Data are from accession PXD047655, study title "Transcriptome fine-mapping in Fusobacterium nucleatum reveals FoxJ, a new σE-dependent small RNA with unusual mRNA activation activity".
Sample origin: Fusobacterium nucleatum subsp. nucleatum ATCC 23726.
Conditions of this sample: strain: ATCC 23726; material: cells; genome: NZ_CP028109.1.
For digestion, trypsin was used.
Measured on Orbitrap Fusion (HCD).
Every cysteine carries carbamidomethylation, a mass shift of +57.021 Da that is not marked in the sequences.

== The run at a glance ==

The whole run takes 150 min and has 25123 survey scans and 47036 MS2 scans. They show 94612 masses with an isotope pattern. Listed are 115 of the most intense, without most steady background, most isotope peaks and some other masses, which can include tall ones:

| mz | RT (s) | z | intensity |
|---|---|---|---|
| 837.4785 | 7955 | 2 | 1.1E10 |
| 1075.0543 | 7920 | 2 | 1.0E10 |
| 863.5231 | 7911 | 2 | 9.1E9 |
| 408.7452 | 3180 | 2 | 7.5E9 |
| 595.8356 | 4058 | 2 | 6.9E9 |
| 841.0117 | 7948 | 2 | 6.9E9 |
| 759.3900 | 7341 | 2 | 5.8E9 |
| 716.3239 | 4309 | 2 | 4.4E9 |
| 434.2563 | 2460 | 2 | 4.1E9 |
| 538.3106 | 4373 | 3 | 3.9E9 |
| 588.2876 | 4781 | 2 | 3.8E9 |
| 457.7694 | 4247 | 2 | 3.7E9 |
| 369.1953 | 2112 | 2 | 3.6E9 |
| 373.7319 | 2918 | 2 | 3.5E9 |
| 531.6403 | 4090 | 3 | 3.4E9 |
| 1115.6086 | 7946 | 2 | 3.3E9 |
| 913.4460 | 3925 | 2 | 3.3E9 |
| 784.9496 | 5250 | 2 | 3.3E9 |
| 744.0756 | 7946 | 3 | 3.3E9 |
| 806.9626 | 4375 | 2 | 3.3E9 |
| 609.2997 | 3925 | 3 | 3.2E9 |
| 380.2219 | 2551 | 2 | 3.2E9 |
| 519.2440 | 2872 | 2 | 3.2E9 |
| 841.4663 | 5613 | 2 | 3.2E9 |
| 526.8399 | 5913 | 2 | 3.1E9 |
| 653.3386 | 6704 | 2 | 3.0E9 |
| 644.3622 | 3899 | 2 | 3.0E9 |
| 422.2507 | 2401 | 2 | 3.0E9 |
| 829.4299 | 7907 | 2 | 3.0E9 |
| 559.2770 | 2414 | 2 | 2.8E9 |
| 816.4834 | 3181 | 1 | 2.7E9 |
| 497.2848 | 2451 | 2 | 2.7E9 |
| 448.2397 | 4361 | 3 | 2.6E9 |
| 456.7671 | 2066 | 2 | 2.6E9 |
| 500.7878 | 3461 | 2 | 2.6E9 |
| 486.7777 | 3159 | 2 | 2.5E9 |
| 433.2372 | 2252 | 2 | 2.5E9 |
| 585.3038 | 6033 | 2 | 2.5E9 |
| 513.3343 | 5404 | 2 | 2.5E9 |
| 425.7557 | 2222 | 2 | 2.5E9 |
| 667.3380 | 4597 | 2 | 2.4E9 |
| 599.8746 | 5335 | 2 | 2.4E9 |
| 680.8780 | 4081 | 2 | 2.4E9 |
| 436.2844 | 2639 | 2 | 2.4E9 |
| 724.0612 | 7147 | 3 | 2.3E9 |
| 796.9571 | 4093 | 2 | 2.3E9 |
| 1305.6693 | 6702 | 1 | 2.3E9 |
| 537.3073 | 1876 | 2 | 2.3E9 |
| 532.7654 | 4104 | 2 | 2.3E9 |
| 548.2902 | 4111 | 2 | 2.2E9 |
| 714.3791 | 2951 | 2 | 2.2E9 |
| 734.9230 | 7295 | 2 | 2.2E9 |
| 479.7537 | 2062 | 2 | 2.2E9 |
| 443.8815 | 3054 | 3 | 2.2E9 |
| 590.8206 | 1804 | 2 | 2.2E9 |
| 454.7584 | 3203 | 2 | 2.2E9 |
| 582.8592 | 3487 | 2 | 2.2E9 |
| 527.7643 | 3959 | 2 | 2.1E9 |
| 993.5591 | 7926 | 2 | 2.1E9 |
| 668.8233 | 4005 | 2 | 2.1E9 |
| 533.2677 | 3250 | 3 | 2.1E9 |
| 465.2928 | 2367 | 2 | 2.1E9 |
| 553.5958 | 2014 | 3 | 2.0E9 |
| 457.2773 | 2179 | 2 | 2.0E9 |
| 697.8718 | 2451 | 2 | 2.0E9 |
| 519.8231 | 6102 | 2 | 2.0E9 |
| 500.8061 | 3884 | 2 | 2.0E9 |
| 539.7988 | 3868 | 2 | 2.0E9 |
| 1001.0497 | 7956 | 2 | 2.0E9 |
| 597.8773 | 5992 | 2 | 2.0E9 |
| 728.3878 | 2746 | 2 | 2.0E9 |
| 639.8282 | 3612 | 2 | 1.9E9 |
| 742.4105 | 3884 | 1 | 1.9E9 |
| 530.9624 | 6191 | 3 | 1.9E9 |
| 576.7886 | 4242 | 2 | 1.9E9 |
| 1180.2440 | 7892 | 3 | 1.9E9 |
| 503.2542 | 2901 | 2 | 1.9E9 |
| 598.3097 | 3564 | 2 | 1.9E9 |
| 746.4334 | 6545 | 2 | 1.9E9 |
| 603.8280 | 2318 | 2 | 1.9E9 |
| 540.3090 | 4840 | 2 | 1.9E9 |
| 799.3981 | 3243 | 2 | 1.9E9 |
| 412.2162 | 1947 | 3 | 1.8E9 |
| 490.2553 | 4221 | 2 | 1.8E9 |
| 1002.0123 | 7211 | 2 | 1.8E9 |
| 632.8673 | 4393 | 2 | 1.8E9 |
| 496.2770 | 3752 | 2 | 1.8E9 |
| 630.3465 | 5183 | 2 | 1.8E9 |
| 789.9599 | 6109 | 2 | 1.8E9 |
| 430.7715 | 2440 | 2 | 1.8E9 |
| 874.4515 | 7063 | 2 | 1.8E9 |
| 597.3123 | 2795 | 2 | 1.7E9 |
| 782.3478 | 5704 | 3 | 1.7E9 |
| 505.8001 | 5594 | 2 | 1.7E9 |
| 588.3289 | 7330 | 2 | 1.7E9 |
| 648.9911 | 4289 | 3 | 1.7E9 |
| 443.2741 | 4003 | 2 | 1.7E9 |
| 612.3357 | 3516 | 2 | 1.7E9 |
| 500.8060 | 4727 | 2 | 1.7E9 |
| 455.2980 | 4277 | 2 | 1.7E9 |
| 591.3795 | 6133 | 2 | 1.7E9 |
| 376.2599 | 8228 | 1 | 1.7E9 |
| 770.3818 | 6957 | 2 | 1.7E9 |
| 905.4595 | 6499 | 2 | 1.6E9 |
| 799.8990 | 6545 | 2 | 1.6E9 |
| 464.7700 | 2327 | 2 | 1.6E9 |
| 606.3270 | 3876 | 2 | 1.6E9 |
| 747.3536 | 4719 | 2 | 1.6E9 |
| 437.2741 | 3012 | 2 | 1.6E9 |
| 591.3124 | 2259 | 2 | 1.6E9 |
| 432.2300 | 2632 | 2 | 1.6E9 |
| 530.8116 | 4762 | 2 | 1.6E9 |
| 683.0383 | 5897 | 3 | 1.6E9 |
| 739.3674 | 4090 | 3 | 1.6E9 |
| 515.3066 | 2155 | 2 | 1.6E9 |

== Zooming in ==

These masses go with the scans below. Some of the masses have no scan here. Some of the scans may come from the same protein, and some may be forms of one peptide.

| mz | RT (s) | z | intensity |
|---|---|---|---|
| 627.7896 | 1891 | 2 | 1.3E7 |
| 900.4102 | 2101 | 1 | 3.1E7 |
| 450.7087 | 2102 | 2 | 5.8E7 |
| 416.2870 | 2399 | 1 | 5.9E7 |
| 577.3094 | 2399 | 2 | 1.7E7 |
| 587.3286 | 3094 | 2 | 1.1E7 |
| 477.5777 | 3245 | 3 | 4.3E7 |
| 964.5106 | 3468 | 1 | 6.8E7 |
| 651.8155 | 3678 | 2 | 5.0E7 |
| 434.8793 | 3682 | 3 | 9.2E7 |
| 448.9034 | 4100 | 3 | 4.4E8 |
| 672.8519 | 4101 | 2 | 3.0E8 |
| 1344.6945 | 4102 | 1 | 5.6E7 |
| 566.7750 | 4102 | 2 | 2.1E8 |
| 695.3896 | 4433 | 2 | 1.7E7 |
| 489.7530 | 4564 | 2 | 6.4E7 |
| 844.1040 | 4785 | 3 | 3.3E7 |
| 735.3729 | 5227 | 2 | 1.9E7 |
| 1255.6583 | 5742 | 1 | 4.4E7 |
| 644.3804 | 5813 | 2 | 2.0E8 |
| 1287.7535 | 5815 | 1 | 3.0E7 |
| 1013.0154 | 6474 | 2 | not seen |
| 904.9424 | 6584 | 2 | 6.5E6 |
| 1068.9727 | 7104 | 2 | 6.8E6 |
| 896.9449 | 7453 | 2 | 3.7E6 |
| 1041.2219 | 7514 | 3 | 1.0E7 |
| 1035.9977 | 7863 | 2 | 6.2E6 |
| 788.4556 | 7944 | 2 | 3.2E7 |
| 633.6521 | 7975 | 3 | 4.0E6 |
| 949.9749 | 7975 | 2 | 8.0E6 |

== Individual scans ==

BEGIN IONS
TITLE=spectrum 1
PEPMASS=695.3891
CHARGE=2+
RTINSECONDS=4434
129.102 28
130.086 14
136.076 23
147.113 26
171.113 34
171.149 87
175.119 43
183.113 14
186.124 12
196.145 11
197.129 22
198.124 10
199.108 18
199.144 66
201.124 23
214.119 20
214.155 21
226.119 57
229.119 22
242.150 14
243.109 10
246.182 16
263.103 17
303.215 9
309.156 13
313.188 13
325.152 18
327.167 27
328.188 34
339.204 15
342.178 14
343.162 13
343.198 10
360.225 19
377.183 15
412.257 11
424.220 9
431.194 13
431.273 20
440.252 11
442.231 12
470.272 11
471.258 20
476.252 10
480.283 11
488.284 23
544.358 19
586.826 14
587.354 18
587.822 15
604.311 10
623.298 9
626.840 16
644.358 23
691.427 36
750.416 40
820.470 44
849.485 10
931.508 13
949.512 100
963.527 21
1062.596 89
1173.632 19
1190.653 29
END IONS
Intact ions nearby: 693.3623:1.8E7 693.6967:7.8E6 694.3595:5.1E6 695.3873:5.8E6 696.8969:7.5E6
Potential peptides:
1. VVEVNVYVQNVK - secure, 99%
Fragment assignments:
y1	147.113
y2	246.182
y3	360.225
y4	488.284
y5	587.354
y6	750.416
y7	849.485
y8	963.527
y9	1062.596
b2	199.144
b3	328.188
y1-H2O	129.102
y1-NH3	130.086
y3-NH3	343.198
y4-H2O	470.272
y4-NH3	471.258
y10-H2O	1173.632
a2	171.149
int. VNV	313.188
int. EVN-H2O	325.152
int. VQN	342.178
int. EVN	343.162
int. NVY	377.183
int. VEVN	442.231
int. VNVY	476.252
Y immonium	136.076
Likely interfering peptide: TPQIEEFIQKR [z=2] - y1 175.119, b2 199.108, y2 303.215, b3 327.167, y3 431.273, b4 440.252, y4 544.358, y5 691.427, y6 820.470, y7 949.512, y9 1190.653

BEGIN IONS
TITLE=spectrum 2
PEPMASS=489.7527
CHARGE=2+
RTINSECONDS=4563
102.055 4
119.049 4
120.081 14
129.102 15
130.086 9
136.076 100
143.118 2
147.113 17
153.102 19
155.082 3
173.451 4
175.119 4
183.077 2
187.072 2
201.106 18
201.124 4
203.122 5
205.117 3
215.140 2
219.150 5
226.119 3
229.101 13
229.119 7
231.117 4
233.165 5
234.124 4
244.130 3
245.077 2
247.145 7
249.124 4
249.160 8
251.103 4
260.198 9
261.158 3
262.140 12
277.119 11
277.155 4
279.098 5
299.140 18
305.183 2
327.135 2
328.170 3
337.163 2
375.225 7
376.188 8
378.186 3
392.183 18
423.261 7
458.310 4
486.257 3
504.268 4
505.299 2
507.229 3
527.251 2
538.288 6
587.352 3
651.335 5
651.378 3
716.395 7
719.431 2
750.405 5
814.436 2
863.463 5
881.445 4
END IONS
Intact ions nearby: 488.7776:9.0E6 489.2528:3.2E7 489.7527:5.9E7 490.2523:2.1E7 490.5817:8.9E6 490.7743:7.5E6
Potential peptides:
1. PMVFEIDK - secure, 99%
Fragment assignments:
y1	147.113
y2	262.140
y3	375.225
y4	504.268
y5	651.335
y6	750.405
y7	881.445
b2	229.101
b3	328.170
y1-H2O	129.102
y1-NH3	130.086
y2-H2O	244.130
y4-H2O	486.257
a2	201.106
int. VFE	376.188
int. MVF	378.186
int. MVFE	507.229
E immonium	102.055
F immonium	120.081

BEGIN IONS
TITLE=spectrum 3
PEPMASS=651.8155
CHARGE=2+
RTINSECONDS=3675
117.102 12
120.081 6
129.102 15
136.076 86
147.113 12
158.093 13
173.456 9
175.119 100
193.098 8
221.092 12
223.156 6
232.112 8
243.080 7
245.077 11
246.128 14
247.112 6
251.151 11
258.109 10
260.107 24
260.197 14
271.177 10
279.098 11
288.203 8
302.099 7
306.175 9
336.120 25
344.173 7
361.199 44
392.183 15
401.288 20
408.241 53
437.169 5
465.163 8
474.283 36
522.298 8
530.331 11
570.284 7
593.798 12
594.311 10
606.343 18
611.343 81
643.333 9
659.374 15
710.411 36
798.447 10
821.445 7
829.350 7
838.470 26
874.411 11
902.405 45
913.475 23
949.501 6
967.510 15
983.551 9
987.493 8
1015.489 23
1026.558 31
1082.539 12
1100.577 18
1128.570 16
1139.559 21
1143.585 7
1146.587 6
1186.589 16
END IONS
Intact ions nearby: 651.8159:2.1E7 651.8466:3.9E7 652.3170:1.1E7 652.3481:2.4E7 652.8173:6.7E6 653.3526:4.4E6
Potential peptides:
1. YGDEQVHIWR - secure, 99%
Fragment assignments:
y1	175.119
y2	361.199
y3	474.283
y4	611.343
y5	710.411
y6	838.470
y7	967.510
y8	1082.539
y9	1139.559
y9++	570.284
b2	221.092
b3	336.120
b4	465.163
b7	829.350
y1-NH3	158.093
y2-NH3	344.173
y4-NH3	594.311
y6-NH3	821.445
y7-H2O	949.501
a2	193.098
a4	437.169
int. HI-CO	223.156
int. DE	245.077
int. HI	251.151
int. EQ	258.109
int. GDE	302.099
Y immonium	136.076

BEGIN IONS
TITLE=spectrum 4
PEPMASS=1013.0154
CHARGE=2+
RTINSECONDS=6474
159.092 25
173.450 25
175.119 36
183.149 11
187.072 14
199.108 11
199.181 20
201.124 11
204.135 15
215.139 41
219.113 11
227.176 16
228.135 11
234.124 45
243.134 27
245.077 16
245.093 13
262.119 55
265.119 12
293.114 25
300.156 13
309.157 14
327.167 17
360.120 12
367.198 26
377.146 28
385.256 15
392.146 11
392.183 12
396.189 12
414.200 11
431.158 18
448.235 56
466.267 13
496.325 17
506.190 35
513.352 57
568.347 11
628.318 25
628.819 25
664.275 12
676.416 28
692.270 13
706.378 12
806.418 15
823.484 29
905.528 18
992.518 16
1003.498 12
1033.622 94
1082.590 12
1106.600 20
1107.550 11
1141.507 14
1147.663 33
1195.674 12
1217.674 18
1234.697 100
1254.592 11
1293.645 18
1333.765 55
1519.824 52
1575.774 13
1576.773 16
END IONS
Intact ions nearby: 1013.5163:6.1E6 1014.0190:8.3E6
Potential peptides:
1. NFDEWVSNPIFYPIRK - secure, 99%
Fragment assignments:
y4	513.352
y5	676.416
y6	823.484
y8	1033.622
y9	1147.663
y10	1234.697
y11	1333.765
b2	262.119
b3	377.146
b4	506.190
b5	692.270
y4-NH3	496.325
y10-NH3	1217.674
b2-NH3	245.093
b3-NH3	360.120
a2	234.124
a5	664.275
int. DE	245.077
int. FDE	392.146
int. DEW	431.158
W immonium	159.092

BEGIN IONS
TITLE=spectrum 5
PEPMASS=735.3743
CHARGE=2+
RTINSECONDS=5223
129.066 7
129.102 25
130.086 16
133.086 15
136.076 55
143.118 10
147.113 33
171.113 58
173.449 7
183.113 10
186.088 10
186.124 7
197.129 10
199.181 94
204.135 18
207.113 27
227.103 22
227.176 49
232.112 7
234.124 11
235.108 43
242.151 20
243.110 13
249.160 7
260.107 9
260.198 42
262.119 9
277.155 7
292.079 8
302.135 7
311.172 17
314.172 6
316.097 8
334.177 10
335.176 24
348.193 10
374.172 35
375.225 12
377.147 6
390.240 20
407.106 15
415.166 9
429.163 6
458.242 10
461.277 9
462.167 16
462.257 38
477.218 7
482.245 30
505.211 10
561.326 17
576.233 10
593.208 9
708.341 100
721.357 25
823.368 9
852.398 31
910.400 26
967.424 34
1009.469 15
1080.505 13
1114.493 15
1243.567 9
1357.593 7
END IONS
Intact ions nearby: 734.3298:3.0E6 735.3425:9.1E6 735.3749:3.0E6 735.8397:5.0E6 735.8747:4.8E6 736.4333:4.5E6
Potential peptides:
1. LIYAVSDPEFMGK - secure, 99%
Fragment assignments:
y1	147.113
y2	204.135
y3	335.176
y4	482.245
y6	708.341
y7	823.368
y8	910.400
y9	1009.469
y10	1080.505
y11	1243.567
b2	227.176
b3	390.240
b4	461.277
y1-H2O	129.102
y1-NH3	130.086
y2-H2O	186.124
a2	199.181
int. AV-CO	143.118
int. AV	171.113
int. YA-CO	207.113
int. PE	227.103
int. YA	235.108
int. IY-CO	249.160
int. IY	277.155
int. VSD	302.135
int. YAV	334.177
int. IYA	348.193
int. PEF	374.172
int. SDPE	429.163
int. PEFM	505.211
Y immonium	136.076

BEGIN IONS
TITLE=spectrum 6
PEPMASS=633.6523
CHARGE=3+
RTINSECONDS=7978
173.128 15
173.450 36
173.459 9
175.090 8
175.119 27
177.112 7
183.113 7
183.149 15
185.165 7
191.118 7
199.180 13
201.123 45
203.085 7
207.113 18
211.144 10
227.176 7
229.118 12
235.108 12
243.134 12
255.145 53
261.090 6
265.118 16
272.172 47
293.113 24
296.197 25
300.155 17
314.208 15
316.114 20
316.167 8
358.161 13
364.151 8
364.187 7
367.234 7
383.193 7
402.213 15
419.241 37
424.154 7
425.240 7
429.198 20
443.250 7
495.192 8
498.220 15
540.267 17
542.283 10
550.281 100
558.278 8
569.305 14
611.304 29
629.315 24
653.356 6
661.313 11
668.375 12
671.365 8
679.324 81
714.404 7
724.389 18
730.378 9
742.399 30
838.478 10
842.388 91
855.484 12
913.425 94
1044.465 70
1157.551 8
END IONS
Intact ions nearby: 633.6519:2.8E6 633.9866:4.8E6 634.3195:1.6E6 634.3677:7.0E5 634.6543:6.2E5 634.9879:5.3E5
Potential peptides:
1. ISLIEDAIMAYEMFPR - secure, 98%
Fragment assignments:
y1	175.119
y2	272.172
y3	419.241
y4	550.281
y5	679.324
y6	842.388
y7	913.425
y8	1044.465
y9	1157.551
b2	201.123
b3	314.208
b6	671.365
b7	742.399
b8	855.484
y2-NH3	255.145
y3-NH3	402.213
y5-H2O	661.313
b2-H2O	183.113
b3-H2O	296.197
b6-H2O	653.356
b7-H2O	724.389
a2	173.128
a7	714.404
int. MA-CO	175.090
int. LI-CO	199.180
int. MA	203.085
int. AY-CO	207.113
int. LI	227.176
int. AY	235.108
int. IE	243.134
int. EM	261.090
int. YE-CO	265.118
int. YE	293.113
int. DAI	300.155
int. EDA	316.114
int. AIM	316.167
int. IED	358.161
int. AYE	364.151
int. YEM	424.154
int. IEDA	429.198
int. SLIE	443.250
int. MAYE	495.192

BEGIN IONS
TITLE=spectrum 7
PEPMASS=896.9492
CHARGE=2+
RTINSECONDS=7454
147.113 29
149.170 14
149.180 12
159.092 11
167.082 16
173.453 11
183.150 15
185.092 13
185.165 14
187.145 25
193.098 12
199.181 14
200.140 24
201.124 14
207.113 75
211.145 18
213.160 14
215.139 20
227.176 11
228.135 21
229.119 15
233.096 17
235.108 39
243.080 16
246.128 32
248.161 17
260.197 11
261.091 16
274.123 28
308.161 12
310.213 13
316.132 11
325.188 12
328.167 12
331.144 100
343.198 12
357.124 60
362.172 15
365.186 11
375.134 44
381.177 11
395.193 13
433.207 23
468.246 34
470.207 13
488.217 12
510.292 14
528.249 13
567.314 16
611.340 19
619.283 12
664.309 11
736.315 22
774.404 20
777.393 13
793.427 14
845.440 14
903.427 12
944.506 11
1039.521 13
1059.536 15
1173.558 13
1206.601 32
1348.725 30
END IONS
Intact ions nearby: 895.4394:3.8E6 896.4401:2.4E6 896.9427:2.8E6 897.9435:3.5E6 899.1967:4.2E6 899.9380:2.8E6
Potential peptides:
1. EMNLVFDVAYTSYLK - secure, 99%
Fragment assignments:
y1	147.113
y2	260.197
y4	510.292
y5	611.340
y6	774.404
y7	845.440
y8	944.506
y9	1059.536
y10	1206.601
b2	261.091
b3	375.134
b4	488.217
b2-H2O	243.080
b3-H2O	357.124
b4-H2O	470.207
a2	233.096
int. VFD	362.172
int. FDVA	433.207

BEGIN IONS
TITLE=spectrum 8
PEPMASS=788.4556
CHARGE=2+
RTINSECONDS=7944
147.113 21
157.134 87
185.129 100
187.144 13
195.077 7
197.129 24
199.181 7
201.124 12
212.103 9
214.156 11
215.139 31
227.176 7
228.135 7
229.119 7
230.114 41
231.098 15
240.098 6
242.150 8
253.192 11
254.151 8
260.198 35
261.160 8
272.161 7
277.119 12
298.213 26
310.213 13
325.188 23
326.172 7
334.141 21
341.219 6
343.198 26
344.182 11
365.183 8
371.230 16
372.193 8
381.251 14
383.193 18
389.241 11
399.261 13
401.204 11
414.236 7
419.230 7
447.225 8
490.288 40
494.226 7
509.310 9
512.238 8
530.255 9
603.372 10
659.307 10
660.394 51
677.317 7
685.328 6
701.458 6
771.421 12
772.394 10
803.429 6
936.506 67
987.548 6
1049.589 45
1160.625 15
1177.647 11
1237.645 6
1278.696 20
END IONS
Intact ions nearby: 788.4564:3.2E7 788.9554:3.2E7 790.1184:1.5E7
Potential peptides:
1. ALLTQLFEGLTELK - favoured, 70%
2. ALLTQIFEGLTELK - outside chance, 25%
The I/L forms fit the peaks equally well.
Fragment assignments (top candidate):
y1	147.113
y2	260.198
y3	389.241
y4	490.288
y5	603.372
y6	660.394
y8	936.506
y9	1049.589
y10	1177.647
y11	1278.696
b2	185.129
b3	298.213
b4	399.261
y3-H2O	371.230
y7-H2O	771.421
y10-NH3	1160.625
b4-H2O	381.251
b5-H2O	509.310
a2	157.134
int. LT-CO	187.144
int. LT-H2O	197.129
int. LL-CO	199.181
int. TQ-H2O	212.103
int. QL-CO	214.156
int. LT	215.139
int. LL	227.176
int. TQ	230.114
int. TE	231.098
int. QL	242.150
int. GLT-H2O	254.151
int. LF	261.160
int. GLT	272.161
int. FE	277.119
int. LTQ-H2O	325.188
int. LTE-H2O	326.172
int. FEG	334.141
int. LTQ	343.198
int. LTE	344.182
int. EGLT	401.204
int. LFEG	447.225

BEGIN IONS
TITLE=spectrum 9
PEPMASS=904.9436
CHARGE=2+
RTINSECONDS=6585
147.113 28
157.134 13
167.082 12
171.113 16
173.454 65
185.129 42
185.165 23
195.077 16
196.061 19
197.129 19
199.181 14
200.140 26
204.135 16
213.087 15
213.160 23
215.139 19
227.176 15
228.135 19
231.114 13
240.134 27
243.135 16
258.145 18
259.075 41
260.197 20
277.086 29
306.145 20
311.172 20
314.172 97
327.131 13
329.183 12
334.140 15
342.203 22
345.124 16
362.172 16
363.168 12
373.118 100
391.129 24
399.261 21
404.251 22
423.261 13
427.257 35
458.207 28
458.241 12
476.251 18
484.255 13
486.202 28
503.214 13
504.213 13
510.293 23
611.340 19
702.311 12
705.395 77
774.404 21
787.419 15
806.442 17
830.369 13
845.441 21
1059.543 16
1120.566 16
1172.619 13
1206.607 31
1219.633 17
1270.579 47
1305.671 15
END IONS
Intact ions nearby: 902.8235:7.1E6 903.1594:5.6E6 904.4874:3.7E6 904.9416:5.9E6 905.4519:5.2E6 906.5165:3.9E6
Relative to scan 7, the neutral mass is about 15.99 Da heavier. The peaks in common include scan 7's y1, y2, y4, y5, y6, y7, y9 and y10. Shifted by that mass: scan 7's b2 to 277.086, b3 to 391.129, b4 to 504.213.
Potential peptides:
1. EM[+15.9949]NLVFDVAYTSYLK - secure, 99%
Fragment assignments:
y1	147.113
y2	260.197
y3	423.261
y4	510.293
y5	611.340
y6	774.404
y7	845.441
y9	1059.543
y10	1206.607
y11	1305.671
b2	277.086
b3	391.129
b4	504.213
b2-CH4SO	213.087
b2-H2O	259.075
b3-CH4SO	327.131
b3-H2O	373.118
b4-H2O	486.202
int. VFD	362.172

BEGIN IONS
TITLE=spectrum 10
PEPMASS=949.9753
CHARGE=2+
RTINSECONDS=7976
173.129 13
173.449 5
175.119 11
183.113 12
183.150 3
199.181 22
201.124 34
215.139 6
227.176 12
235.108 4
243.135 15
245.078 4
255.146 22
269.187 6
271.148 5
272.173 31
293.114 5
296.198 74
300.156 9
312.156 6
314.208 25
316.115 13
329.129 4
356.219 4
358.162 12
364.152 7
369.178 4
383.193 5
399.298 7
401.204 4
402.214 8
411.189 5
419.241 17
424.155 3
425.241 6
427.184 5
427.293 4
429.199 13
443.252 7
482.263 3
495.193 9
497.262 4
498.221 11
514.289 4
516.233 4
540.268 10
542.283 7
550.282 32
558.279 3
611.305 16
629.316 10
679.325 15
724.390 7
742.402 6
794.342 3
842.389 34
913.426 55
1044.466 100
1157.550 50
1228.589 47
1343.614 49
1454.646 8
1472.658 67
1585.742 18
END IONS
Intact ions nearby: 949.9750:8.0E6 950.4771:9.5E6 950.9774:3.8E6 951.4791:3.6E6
The same neutral mass as scan 6, at another charge and at about the same time. The peaks in common include scan 6's y2, y3, y4, y5, y6, y7, y8 and y9.
Potential peptides:
1. ISLIEDAIMAYEMFPR - secure, 99%
Fragment assignments:
y1	175.119
y2	272.173
y3	419.241
y4	550.282
y5	679.325
y6	842.389
y7	913.426
y8	1044.466
y9	1157.550
y10	1228.589
y11	1343.614
y12	1472.658
y13	1585.742
b2	201.124
b3	314.208
b4	427.293
b7	742.402
y2-NH3	255.146
y3-NH3	402.214
y12-H2O	1454.646
b2-H2O	183.113
b3-H2O	296.198
b7-H2O	724.390
a2	173.129
a4	399.298
int. LI-CO	199.181
int. IE-CO	215.139
int. LI	227.176
int. AY	235.108
int. IE	243.135
int. ED	245.078
int. YE	293.114
int. DAI	300.156
int. EDA	316.115
int. LIE	356.219
int. IED	358.162
int. AYE	364.152
int. YEM	424.155
int. IEDA	429.199
int. SLIE	443.252
int. MAYE	495.193

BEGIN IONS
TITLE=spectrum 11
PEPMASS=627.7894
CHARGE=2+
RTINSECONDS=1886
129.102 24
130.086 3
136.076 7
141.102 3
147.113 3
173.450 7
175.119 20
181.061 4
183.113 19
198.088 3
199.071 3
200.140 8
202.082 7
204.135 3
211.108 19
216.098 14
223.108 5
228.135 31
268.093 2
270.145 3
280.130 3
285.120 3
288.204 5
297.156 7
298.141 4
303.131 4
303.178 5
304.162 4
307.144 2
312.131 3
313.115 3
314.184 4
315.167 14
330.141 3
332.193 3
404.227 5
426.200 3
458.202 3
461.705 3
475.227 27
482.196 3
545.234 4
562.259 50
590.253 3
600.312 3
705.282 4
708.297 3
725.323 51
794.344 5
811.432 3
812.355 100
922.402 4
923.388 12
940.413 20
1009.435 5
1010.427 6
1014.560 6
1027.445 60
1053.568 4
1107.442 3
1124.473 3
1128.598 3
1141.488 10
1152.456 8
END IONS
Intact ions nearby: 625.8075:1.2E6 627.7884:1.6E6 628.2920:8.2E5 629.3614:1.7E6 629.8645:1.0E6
Potential peptides:
1. LNSQSYSGNER - secure, 99%
Fragment assignments:
y1	175.119
y2	304.162
y4	475.227
y5	562.259
y6	725.323
y7	812.355
y8	940.413
y9	1027.445
y10	1141.488
b2	228.135
b3	315.167
y4-NH3	458.202
y5-NH3	545.234
y6-NH3	708.297
y7-H2O	794.344
y8-H2O	922.402
y8-NH3	923.388
y8-H2O++	461.705
y9-H2O	1009.435
y9-NH3	1010.427
b2-NH3	211.108
b3-H2O	297.156
b3-NH3	298.141
b4-NH3	426.200
a2	200.140
int. SQ-H2O	198.088
int. NS	202.082
int. SQ	216.098
int. SQS-H2O	285.120
int. SQS	303.131
int. NSQ-H2O	312.131
int. NSQ	330.141
Y immonium	136.076

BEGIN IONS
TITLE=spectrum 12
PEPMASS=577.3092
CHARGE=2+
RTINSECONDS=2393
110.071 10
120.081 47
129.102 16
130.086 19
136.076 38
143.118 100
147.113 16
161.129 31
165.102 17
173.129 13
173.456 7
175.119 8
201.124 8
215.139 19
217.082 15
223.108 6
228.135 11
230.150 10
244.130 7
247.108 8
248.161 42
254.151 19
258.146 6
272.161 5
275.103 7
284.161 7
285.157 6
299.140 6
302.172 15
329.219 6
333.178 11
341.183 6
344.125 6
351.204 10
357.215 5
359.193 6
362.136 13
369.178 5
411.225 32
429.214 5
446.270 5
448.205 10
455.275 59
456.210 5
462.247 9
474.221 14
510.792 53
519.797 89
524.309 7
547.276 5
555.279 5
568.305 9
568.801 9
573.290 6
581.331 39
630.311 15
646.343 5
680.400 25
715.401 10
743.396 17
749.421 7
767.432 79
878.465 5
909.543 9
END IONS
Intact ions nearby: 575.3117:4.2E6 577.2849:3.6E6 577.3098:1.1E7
Potential peptides:
1. ISKEDFSSIK - outside chance, 35%
Fragment assignments:
y1	147.113
y5	581.331
b2	201.124
b3	329.219
b5	573.290
y1-H2O	129.102
y1-NH3	130.086
b5-H2O	555.279
a2	173.129
p-H2O++	568.305
p-NH3++	568.801
F immonium	120.081
Likely interfering peptide: FQGGNNAGHTVVVDGEK [z=3] - y3 333.178, y4 448.205, y5 547.276, y6 646.343

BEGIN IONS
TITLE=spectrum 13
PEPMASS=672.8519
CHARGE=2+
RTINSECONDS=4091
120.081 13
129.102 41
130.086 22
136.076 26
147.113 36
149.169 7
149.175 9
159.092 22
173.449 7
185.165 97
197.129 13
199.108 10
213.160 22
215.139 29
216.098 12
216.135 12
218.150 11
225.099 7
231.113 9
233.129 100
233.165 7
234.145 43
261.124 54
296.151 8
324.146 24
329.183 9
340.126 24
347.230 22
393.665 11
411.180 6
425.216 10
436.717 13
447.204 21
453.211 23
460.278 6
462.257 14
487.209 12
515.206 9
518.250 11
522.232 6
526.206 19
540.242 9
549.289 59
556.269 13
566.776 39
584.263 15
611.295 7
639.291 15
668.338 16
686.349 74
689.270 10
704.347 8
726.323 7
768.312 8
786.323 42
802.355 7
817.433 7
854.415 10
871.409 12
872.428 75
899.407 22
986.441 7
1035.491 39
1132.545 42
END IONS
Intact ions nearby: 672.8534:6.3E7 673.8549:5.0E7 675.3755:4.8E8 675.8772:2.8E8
Potential peptides:
1. VLPYWHSDISK - secure, 99%
Fragment assignments:
y1	147.113
y2	234.145
y3	347.230
y4	462.257
y5	549.289
y6	686.349
y7	872.428
y7++	436.717
y8	1035.491
y8++	518.250
y9	1132.545
y9++	566.776
b2	213.160
y1-H2O	129.102
y1-NH3	130.086
y2-H2O	216.135
y6-H2O	668.338
y7-H2O	854.415
a2	185.165
int. HS	225.099
int. PY-CO	233.129
int. PY	261.124
int. WH-CO	296.151
int. WH	324.146
int. HSD	340.126
int. WHS	411.180
int. PYW	447.204
int. HSDI	453.211
int. YWH	487.209
int. WHSD	526.206
int. PYWH	584.263
int. PYWHSD	786.323
Y immonium	136.076
W immonium	159.092

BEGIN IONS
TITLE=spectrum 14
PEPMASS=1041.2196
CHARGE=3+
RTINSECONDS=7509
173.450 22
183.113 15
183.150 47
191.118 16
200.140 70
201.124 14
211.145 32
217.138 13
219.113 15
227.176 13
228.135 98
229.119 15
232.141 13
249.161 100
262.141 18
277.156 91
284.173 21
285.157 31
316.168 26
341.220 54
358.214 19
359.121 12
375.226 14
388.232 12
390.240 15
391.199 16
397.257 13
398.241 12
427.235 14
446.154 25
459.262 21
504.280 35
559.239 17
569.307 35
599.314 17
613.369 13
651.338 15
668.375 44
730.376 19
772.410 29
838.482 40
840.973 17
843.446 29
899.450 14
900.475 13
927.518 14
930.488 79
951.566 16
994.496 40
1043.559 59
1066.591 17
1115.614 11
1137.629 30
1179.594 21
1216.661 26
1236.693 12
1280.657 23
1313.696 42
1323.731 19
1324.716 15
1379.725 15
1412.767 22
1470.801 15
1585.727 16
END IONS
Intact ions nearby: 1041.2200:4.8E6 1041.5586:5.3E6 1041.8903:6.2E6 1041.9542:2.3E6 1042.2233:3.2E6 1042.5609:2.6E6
Against scan 2, the neutral mass is about 2143.15 Da heavier. Shared peaks include that scan's y2, y3 and y5.
Potential peptides:
1. YLLNISNEDILNLNLVTGKPM[+15.9949]VFEIDK - probable, 90%
Fragment assignments:
y2	262.141
y3	375.226
y5	651.338
y8	994.496
y11	1280.657
y12	1379.725
b2	277.156
b3	390.240
b4	504.280
y10-CH4SO	1115.614
y11-CH4SO	1216.661
y26-H2O++	1470.801
a2	249.161
int. LLN	341.220
int. NED	359.121
int. SNED	446.154

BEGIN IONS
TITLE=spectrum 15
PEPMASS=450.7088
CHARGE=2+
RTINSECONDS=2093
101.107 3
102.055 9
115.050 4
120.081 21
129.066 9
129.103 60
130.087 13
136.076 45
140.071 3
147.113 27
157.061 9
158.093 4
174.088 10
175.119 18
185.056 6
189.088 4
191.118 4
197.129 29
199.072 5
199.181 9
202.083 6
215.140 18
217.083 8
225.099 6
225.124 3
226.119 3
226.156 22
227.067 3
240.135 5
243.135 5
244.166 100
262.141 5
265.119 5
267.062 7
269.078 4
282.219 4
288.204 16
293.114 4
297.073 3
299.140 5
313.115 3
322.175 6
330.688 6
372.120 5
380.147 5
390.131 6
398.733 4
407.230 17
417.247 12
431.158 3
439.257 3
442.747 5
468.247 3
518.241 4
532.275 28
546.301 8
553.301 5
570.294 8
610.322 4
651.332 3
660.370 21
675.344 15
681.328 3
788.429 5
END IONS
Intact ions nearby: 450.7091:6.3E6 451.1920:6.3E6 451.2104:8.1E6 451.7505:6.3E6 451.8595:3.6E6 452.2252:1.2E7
Potential peptides:
1. NSEYYPK - secure, 99%
Fragment assignments:
y1	147.113
y2	244.166
y3	407.230
y4	570.294
b2	202.083
y1-H2O	129.103
y1-NH3	130.087
y2-H2O	226.156
y5-H2O	681.328
b2-NH3	185.056
b3-H2O	313.115
a2	174.088
int. SEY	380.147
K immonium	101.107
E immonium	102.055
Y immonium	136.076

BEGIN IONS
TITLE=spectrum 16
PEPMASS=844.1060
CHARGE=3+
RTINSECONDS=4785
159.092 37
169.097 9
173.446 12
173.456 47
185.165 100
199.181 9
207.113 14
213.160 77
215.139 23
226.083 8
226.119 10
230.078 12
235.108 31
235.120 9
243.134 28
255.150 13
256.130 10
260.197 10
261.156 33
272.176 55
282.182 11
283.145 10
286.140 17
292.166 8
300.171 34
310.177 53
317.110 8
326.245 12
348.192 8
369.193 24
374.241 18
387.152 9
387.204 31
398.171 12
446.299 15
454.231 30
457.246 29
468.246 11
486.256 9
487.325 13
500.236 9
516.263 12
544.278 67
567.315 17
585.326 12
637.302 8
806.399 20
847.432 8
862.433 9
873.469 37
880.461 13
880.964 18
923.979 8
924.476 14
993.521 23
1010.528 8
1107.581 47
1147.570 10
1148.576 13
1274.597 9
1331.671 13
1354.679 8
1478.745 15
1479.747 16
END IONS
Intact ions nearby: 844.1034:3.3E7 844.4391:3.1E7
Potential peptides:
1. VILENDSPAIFSHPHPSSDILNK - secure, 99%
Fragment assignments:
y2	261.156
y3	374.241
y4	487.325
y8	873.469
y9	1010.528
y10	1107.581
y12	1331.671
y13	1478.745
y16++	880.461
y17++	923.979
b2	213.160
b3	326.245
y5-NH3	585.326
a2	185.165
int. SPA	256.130
int. PAI	282.182
int. NDS	317.110
int. IFS	348.192
int. PSSD	387.152
int. PSSDI	500.236
y16++ isotope	880.964
y17++ isotope	924.476
y13 isotope	1479.747

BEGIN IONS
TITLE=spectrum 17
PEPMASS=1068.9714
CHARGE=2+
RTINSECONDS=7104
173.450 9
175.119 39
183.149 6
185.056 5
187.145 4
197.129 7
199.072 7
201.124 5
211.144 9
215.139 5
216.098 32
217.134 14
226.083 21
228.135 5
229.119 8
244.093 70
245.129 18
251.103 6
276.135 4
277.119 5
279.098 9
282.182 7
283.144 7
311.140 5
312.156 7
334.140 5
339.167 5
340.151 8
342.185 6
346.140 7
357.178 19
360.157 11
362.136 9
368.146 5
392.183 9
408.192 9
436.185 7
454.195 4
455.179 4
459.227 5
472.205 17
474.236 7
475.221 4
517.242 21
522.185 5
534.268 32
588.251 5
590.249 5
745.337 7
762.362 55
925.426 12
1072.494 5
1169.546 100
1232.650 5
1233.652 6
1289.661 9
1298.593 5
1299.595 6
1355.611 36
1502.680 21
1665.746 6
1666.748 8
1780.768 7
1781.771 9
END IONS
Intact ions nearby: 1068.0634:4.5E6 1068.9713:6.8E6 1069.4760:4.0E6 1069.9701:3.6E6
Potential peptides:
1. NEIDYFGEPFYPMPFDR - secure, 99%
Fragment assignments:
y1	175.119
y4	534.268
y6	762.362
y7	925.426
y8	1072.494
y9	1169.546
y10	1298.593
y11	1355.611
y12	1502.680
y13	1665.746
y14	1780.768
b2	244.093
b3	357.178
b4	472.205
y4-NH3	517.242
y6-NH3	745.337
b2-H2O	226.083
b3-H2O	339.167
b3-NH3	340.151
b4-H2O	454.195
b4-NH3	455.179
a2	216.098
int. ID-CO	201.124
int. PF-CO	217.134
int. ID	229.119
int. PF	245.129
int. DY-CO	251.103
int. DY	279.098
int. YF-CO	283.144
int. YF	311.140
int. FGE	334.140
int. PFD	360.157
int. IDY	392.183
int. PFY	408.192
int. PMPFD	588.251
y10 isotope	1299.595
y13 isotope	1666.748
y14 isotope	1781.771

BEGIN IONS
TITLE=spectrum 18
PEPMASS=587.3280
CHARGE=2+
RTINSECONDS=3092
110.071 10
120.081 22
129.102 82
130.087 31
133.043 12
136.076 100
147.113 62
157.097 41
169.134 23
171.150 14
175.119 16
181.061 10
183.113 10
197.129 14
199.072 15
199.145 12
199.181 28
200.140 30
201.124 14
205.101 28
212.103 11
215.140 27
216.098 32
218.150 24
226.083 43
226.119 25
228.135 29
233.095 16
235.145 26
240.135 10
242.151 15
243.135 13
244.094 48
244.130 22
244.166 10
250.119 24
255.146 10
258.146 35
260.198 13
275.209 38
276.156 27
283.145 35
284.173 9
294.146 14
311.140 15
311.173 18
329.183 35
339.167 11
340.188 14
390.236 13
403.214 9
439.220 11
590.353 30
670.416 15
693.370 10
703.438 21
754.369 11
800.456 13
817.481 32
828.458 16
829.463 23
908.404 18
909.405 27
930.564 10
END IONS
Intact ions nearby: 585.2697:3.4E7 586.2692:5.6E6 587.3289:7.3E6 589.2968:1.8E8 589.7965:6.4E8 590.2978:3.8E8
Potential peptides:
1. ENINLSLDKK - secure, 99%
Fragment assignments:
y1	147.113
y2	275.209
y3	390.236
y5	590.353
y6	703.438
y7	817.481
y8	930.564
b2	244.094
y1-H2O	129.102
y1-NH3	130.087
y7-NH3	800.456
b2-H2O	226.083
b3-H2O	339.167
a2	216.098
a3	329.183

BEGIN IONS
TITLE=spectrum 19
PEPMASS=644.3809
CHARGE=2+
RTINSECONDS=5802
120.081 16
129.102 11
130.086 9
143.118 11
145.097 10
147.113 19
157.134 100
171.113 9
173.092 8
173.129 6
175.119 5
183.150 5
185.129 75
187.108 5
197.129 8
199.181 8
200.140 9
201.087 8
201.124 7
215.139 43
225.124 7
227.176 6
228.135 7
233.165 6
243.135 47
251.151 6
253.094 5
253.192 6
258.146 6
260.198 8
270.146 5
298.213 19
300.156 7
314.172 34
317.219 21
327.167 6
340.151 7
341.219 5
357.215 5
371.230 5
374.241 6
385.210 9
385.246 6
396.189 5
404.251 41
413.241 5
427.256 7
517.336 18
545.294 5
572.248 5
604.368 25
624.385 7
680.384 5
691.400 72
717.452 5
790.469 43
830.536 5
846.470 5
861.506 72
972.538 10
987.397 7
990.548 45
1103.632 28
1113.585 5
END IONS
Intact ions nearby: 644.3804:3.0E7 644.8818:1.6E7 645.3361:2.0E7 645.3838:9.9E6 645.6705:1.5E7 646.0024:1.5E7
Potential peptides:
1. AILEAVSSLSGLK - secure, 99%
Fragment assignments:
y1	147.113
y2	260.198
y3	317.219
y4	404.251
y5	517.336
y6	604.368
y7	691.400
y8	790.469
y9	861.506
y10	990.548
y11	1103.632
b2	185.129
b3	298.213
b4	427.256
y1-H2O	129.102
y1-NH3	130.086
y10-H2O	972.538
a2	157.134
int. AV-CO	143.118
int. AV	171.113
int. SL-CO	173.129
int. VS	187.108
int. IL-CO	199.181
int. EA	201.087
int. SL	201.124
int. LE-CO	215.139
int. LE-H2O	225.124
int. IL	227.176
int. LE	243.135
int. AVS	258.146
int. EAV	300.156
int. LEA	314.172
int. LSGL	371.230
int. LEAV	413.241
Likely interfering peptide: ATFHDWNDPLLHINLK [z=3] - b2 173.092, y3 374.241, b5 572.248, y5 624.385, b8 987.397

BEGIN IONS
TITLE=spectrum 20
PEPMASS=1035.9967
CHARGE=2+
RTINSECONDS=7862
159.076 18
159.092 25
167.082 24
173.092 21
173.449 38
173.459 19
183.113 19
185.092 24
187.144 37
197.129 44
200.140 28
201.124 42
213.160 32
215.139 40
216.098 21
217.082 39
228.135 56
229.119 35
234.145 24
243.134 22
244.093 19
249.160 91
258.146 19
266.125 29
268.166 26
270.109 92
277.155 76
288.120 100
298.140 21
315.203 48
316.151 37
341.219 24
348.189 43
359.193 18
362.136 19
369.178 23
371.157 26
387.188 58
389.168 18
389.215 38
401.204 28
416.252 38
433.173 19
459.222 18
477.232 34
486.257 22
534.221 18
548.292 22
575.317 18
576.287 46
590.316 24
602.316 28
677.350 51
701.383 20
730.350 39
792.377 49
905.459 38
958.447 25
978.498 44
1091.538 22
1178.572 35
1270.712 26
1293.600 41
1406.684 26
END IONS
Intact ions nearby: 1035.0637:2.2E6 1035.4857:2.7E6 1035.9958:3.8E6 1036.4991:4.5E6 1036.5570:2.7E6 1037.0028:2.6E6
Potential peptides:
1. ITADTYLDSWLDSLENSK - secure, 99%
Fragment assignments:
y2	234.145
y3	348.189
y4	477.232
y5	590.316
y6	677.350
y7	792.377
y8	905.459
y9	1091.538
y10	1178.572
y11	1293.600
y12	1406.684
b2	215.139
b4	401.204
y4-H2O	459.222
b2-H2O	197.129
b3-H2O	268.166
a2	187.144
int. TAD-H2O	270.109
int. TAD	288.120
int. LDS-H2O	298.140
int. LDS	316.151
int. TADT	389.168
W immonium	159.092

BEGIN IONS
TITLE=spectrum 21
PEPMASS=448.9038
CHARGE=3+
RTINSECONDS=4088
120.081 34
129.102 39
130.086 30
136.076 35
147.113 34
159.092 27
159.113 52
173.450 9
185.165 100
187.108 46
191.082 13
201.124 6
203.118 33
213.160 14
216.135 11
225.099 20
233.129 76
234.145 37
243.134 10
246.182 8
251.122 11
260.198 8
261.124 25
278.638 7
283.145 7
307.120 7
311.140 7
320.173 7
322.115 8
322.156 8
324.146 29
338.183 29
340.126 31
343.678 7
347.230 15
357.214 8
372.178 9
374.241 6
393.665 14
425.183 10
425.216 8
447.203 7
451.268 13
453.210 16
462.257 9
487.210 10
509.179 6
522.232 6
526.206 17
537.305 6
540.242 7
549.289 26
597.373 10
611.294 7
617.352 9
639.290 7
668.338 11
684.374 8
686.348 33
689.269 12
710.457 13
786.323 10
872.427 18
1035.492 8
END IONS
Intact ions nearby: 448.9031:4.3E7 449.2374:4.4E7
The same neutral mass as scan 13, at another charge and at about the same time. Shared peaks include scan 13's y1, y2, y3, y4, y5, y6, y7 and y8.
Potential peptides:
1. VLPYWHSDISK - secure, 99%
Fragment assignments:
y1	147.113
y2	234.145
y3	347.230
y4	462.257
y5	549.289
y6	686.348
y6++	343.678
y7	872.427
y8	1035.492
b2	213.160
y1-H2O	129.102
y1-NH3	130.086
y2-H2O	216.135
y6-H2O	668.338
a2	185.165
int. HSD-H2O	322.115
int. HSD	340.126
int. PYW	447.203
int. HSDI	453.210
int. YWH	487.210
int. WHSD	526.206
int. PYWHSD	786.323
Y immonium	136.076
W immonium	159.092

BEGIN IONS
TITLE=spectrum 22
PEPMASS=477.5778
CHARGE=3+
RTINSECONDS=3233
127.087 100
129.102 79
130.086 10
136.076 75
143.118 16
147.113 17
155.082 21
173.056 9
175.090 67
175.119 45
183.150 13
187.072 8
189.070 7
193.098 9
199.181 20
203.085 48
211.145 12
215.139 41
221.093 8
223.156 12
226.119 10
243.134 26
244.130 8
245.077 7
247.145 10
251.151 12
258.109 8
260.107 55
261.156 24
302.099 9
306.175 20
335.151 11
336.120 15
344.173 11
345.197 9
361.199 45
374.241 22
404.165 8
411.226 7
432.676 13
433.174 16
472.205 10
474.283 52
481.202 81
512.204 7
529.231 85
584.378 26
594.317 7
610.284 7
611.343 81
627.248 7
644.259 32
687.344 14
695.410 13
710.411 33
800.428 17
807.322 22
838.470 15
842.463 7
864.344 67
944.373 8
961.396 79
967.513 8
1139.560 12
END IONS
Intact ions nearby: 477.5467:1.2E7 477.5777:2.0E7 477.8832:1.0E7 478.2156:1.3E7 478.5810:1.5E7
Relative to scan 3, the neutral mass is about 128.10 Da heavier. The peaks in common include that scan's y1, y2, y3, y4, y5, y6, y7 and y9.
Potential peptides:
1. KYGDEQVHIWR - secure, 99%
Fragment assignments:
y1	175.119
y2	361.199
y3	474.283
y4	611.343
y4++	306.175
y5	710.411
y6	838.470
y7	967.513
y9	1139.560
y2-NH3	344.173
y4-NH3	594.317
y6-NH3++	411.226
int. GDE	302.099
int. YGD	336.120
int. DEQV	472.205
Y immonium	136.076
Likely interfering peptide: AMGLPPGYDGHCR [z=3] - b2 203.085, b3 260.107, y2 335.151, y4 529.231, y5 644.259, y6 807.322, y7 864.344, y8 961.396

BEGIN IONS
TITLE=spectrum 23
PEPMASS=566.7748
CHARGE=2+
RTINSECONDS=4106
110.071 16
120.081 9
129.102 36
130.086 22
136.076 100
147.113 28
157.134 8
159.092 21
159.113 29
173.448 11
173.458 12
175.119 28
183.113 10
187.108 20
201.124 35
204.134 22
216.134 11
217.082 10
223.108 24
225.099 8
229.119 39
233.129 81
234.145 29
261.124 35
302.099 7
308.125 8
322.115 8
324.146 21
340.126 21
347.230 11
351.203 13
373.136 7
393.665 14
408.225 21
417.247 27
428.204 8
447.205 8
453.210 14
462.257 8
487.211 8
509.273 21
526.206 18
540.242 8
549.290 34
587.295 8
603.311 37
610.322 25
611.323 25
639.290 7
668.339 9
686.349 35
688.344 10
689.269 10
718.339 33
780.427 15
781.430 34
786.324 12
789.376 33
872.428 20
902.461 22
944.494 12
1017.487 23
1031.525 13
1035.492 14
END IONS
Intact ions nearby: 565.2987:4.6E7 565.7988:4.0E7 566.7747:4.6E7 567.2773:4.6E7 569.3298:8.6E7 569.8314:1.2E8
Compared with scan 13, this peptide measures about 212.15 Da lighter. The two peak together, so the shorter may have broken off the longer in the ion source. Recurring here: that scan's y1, y2, y3, y4, y5, y6, y7 and y8.
Potential peptides:
1. PYWHSDISK - secure, 99%
Fragment assignments:
y1	147.113
y2	234.145
y3	347.230
y4	462.257
y5	549.290
y6	686.349
y7	872.428
y8	1035.492
b2	261.124
b3	447.205
b6	786.324
b6++	393.665
y1-H2O	129.102
y1-NH3	130.086
y2-H2O	216.134
y6-H2O	668.339
y7-NH3++	428.204
y8-H2O	1017.487
a2	233.129
int. IS-H2O	183.113
int. IS	201.124
int. HS	225.099
int. DI	229.119
int. HSD-H2O	322.115
int. WH	324.146
int. HSD	340.126
int. HSDI	453.210
int. YWH	487.211
int. WHSD	526.206
H immonium	110.071
Y immonium	136.076
W immonium	159.092

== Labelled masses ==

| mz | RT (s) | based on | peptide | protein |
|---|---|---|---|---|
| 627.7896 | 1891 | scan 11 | LNSQSYSGNER | oppA2 |
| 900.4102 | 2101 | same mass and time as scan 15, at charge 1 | NSEYYPK | gpmA |
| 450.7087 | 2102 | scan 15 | NSEYYPK | gpmA |
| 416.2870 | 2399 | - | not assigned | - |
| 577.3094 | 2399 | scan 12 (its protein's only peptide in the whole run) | ISKEDFSSIK (only a guess) | uvrC, if the peptide is right (rests on one peptide) |
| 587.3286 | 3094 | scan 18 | ENINLSLDKK | oppA2 |
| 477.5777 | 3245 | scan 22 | KYGDEQVHIWR | gpmA |
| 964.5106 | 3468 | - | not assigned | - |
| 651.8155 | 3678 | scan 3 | YGDEQVHIWR | gpmA |
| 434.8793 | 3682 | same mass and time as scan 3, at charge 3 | YGDEQVHIWR | gpmA |
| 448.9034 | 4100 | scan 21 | VLPYWHSDISK | gpmA |
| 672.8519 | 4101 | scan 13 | VLPYWHSDISK | gpmA |
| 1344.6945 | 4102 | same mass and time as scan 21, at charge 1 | VLPYWHSDISK | gpmA |
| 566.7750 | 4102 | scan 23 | PYWHSDISK | gpmA |
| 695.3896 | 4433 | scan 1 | VVEVNVYVQNVK | Asp23/Gls24 family envelope stress response protein (D5RFA4) |
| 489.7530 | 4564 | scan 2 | PMVFEIDK | gpmA |
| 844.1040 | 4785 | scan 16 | VILENDSPAIFSHPHPSSDILNK | oppA2 |
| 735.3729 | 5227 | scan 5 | LIYAVSDPEFMGK | oppA2 |
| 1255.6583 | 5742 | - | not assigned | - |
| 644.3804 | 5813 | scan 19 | AILEAVSSLSGLK | Asp23/Gls24 family envelope stress response protein (D5RFA4) |
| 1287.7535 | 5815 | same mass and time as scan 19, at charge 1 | AILEAVSSLSGLK | Asp23/Gls24 family envelope stress response protein (D5RFA4) |
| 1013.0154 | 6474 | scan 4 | NFDEWVSNPIFYPIRK | oppA2 |
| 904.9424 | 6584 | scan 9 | EM[+15.9949]NLVFDVAYTSYLK | gpmA |
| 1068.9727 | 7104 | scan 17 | NEIDYFGEPFYPMPFDR | oppA2 |
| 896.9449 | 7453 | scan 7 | EMNLVFDVAYTSYLK | gpmA |
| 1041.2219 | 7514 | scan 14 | YLLNISNEDILNLNLVTGKPM[+15.9949]VFEIDK | gpmA |
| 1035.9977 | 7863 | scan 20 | ITADTYLDSWLDSLENSK | oppA2 |
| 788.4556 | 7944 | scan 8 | ALLTQLFEGLTELK (I or L uncertain) | oppA2 |
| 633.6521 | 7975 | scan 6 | ISLIEDAIMAYEMFPR | oppA2 |
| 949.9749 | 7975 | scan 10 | ISLIEDAIMAYEMFPR | oppA2 |

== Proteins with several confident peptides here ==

- Scans 1 and 19: 2 peptides of Asp23/Gls24 family envelope stress response protein (HMPREF0397_1889, D5RFA4). These scans cover residues 94-118 of its 131 residues.
- Scans 2, 3, 7, 9, 13, 14, 15, 21, 22 and 23: 8 peptides of 2,3-bisphosphoglycerate-dependent phosphoglycerate mutase (gpmA, Q8RFG9). These scans cover residues 44-58, 103-113, 126-132, 158-168 and 191-217 of its 228 residues.
- Scans 4, 5, 6, 8, 10, 11, 16, 17, 18 and 20: 9 peptides of ABC transporter, substrate-binding protein, family 5 (oppA2, D5RBS0). These scans cover residues 45-69, 106-123, 168-193, 230-262 and 302-337 of its 474 residues.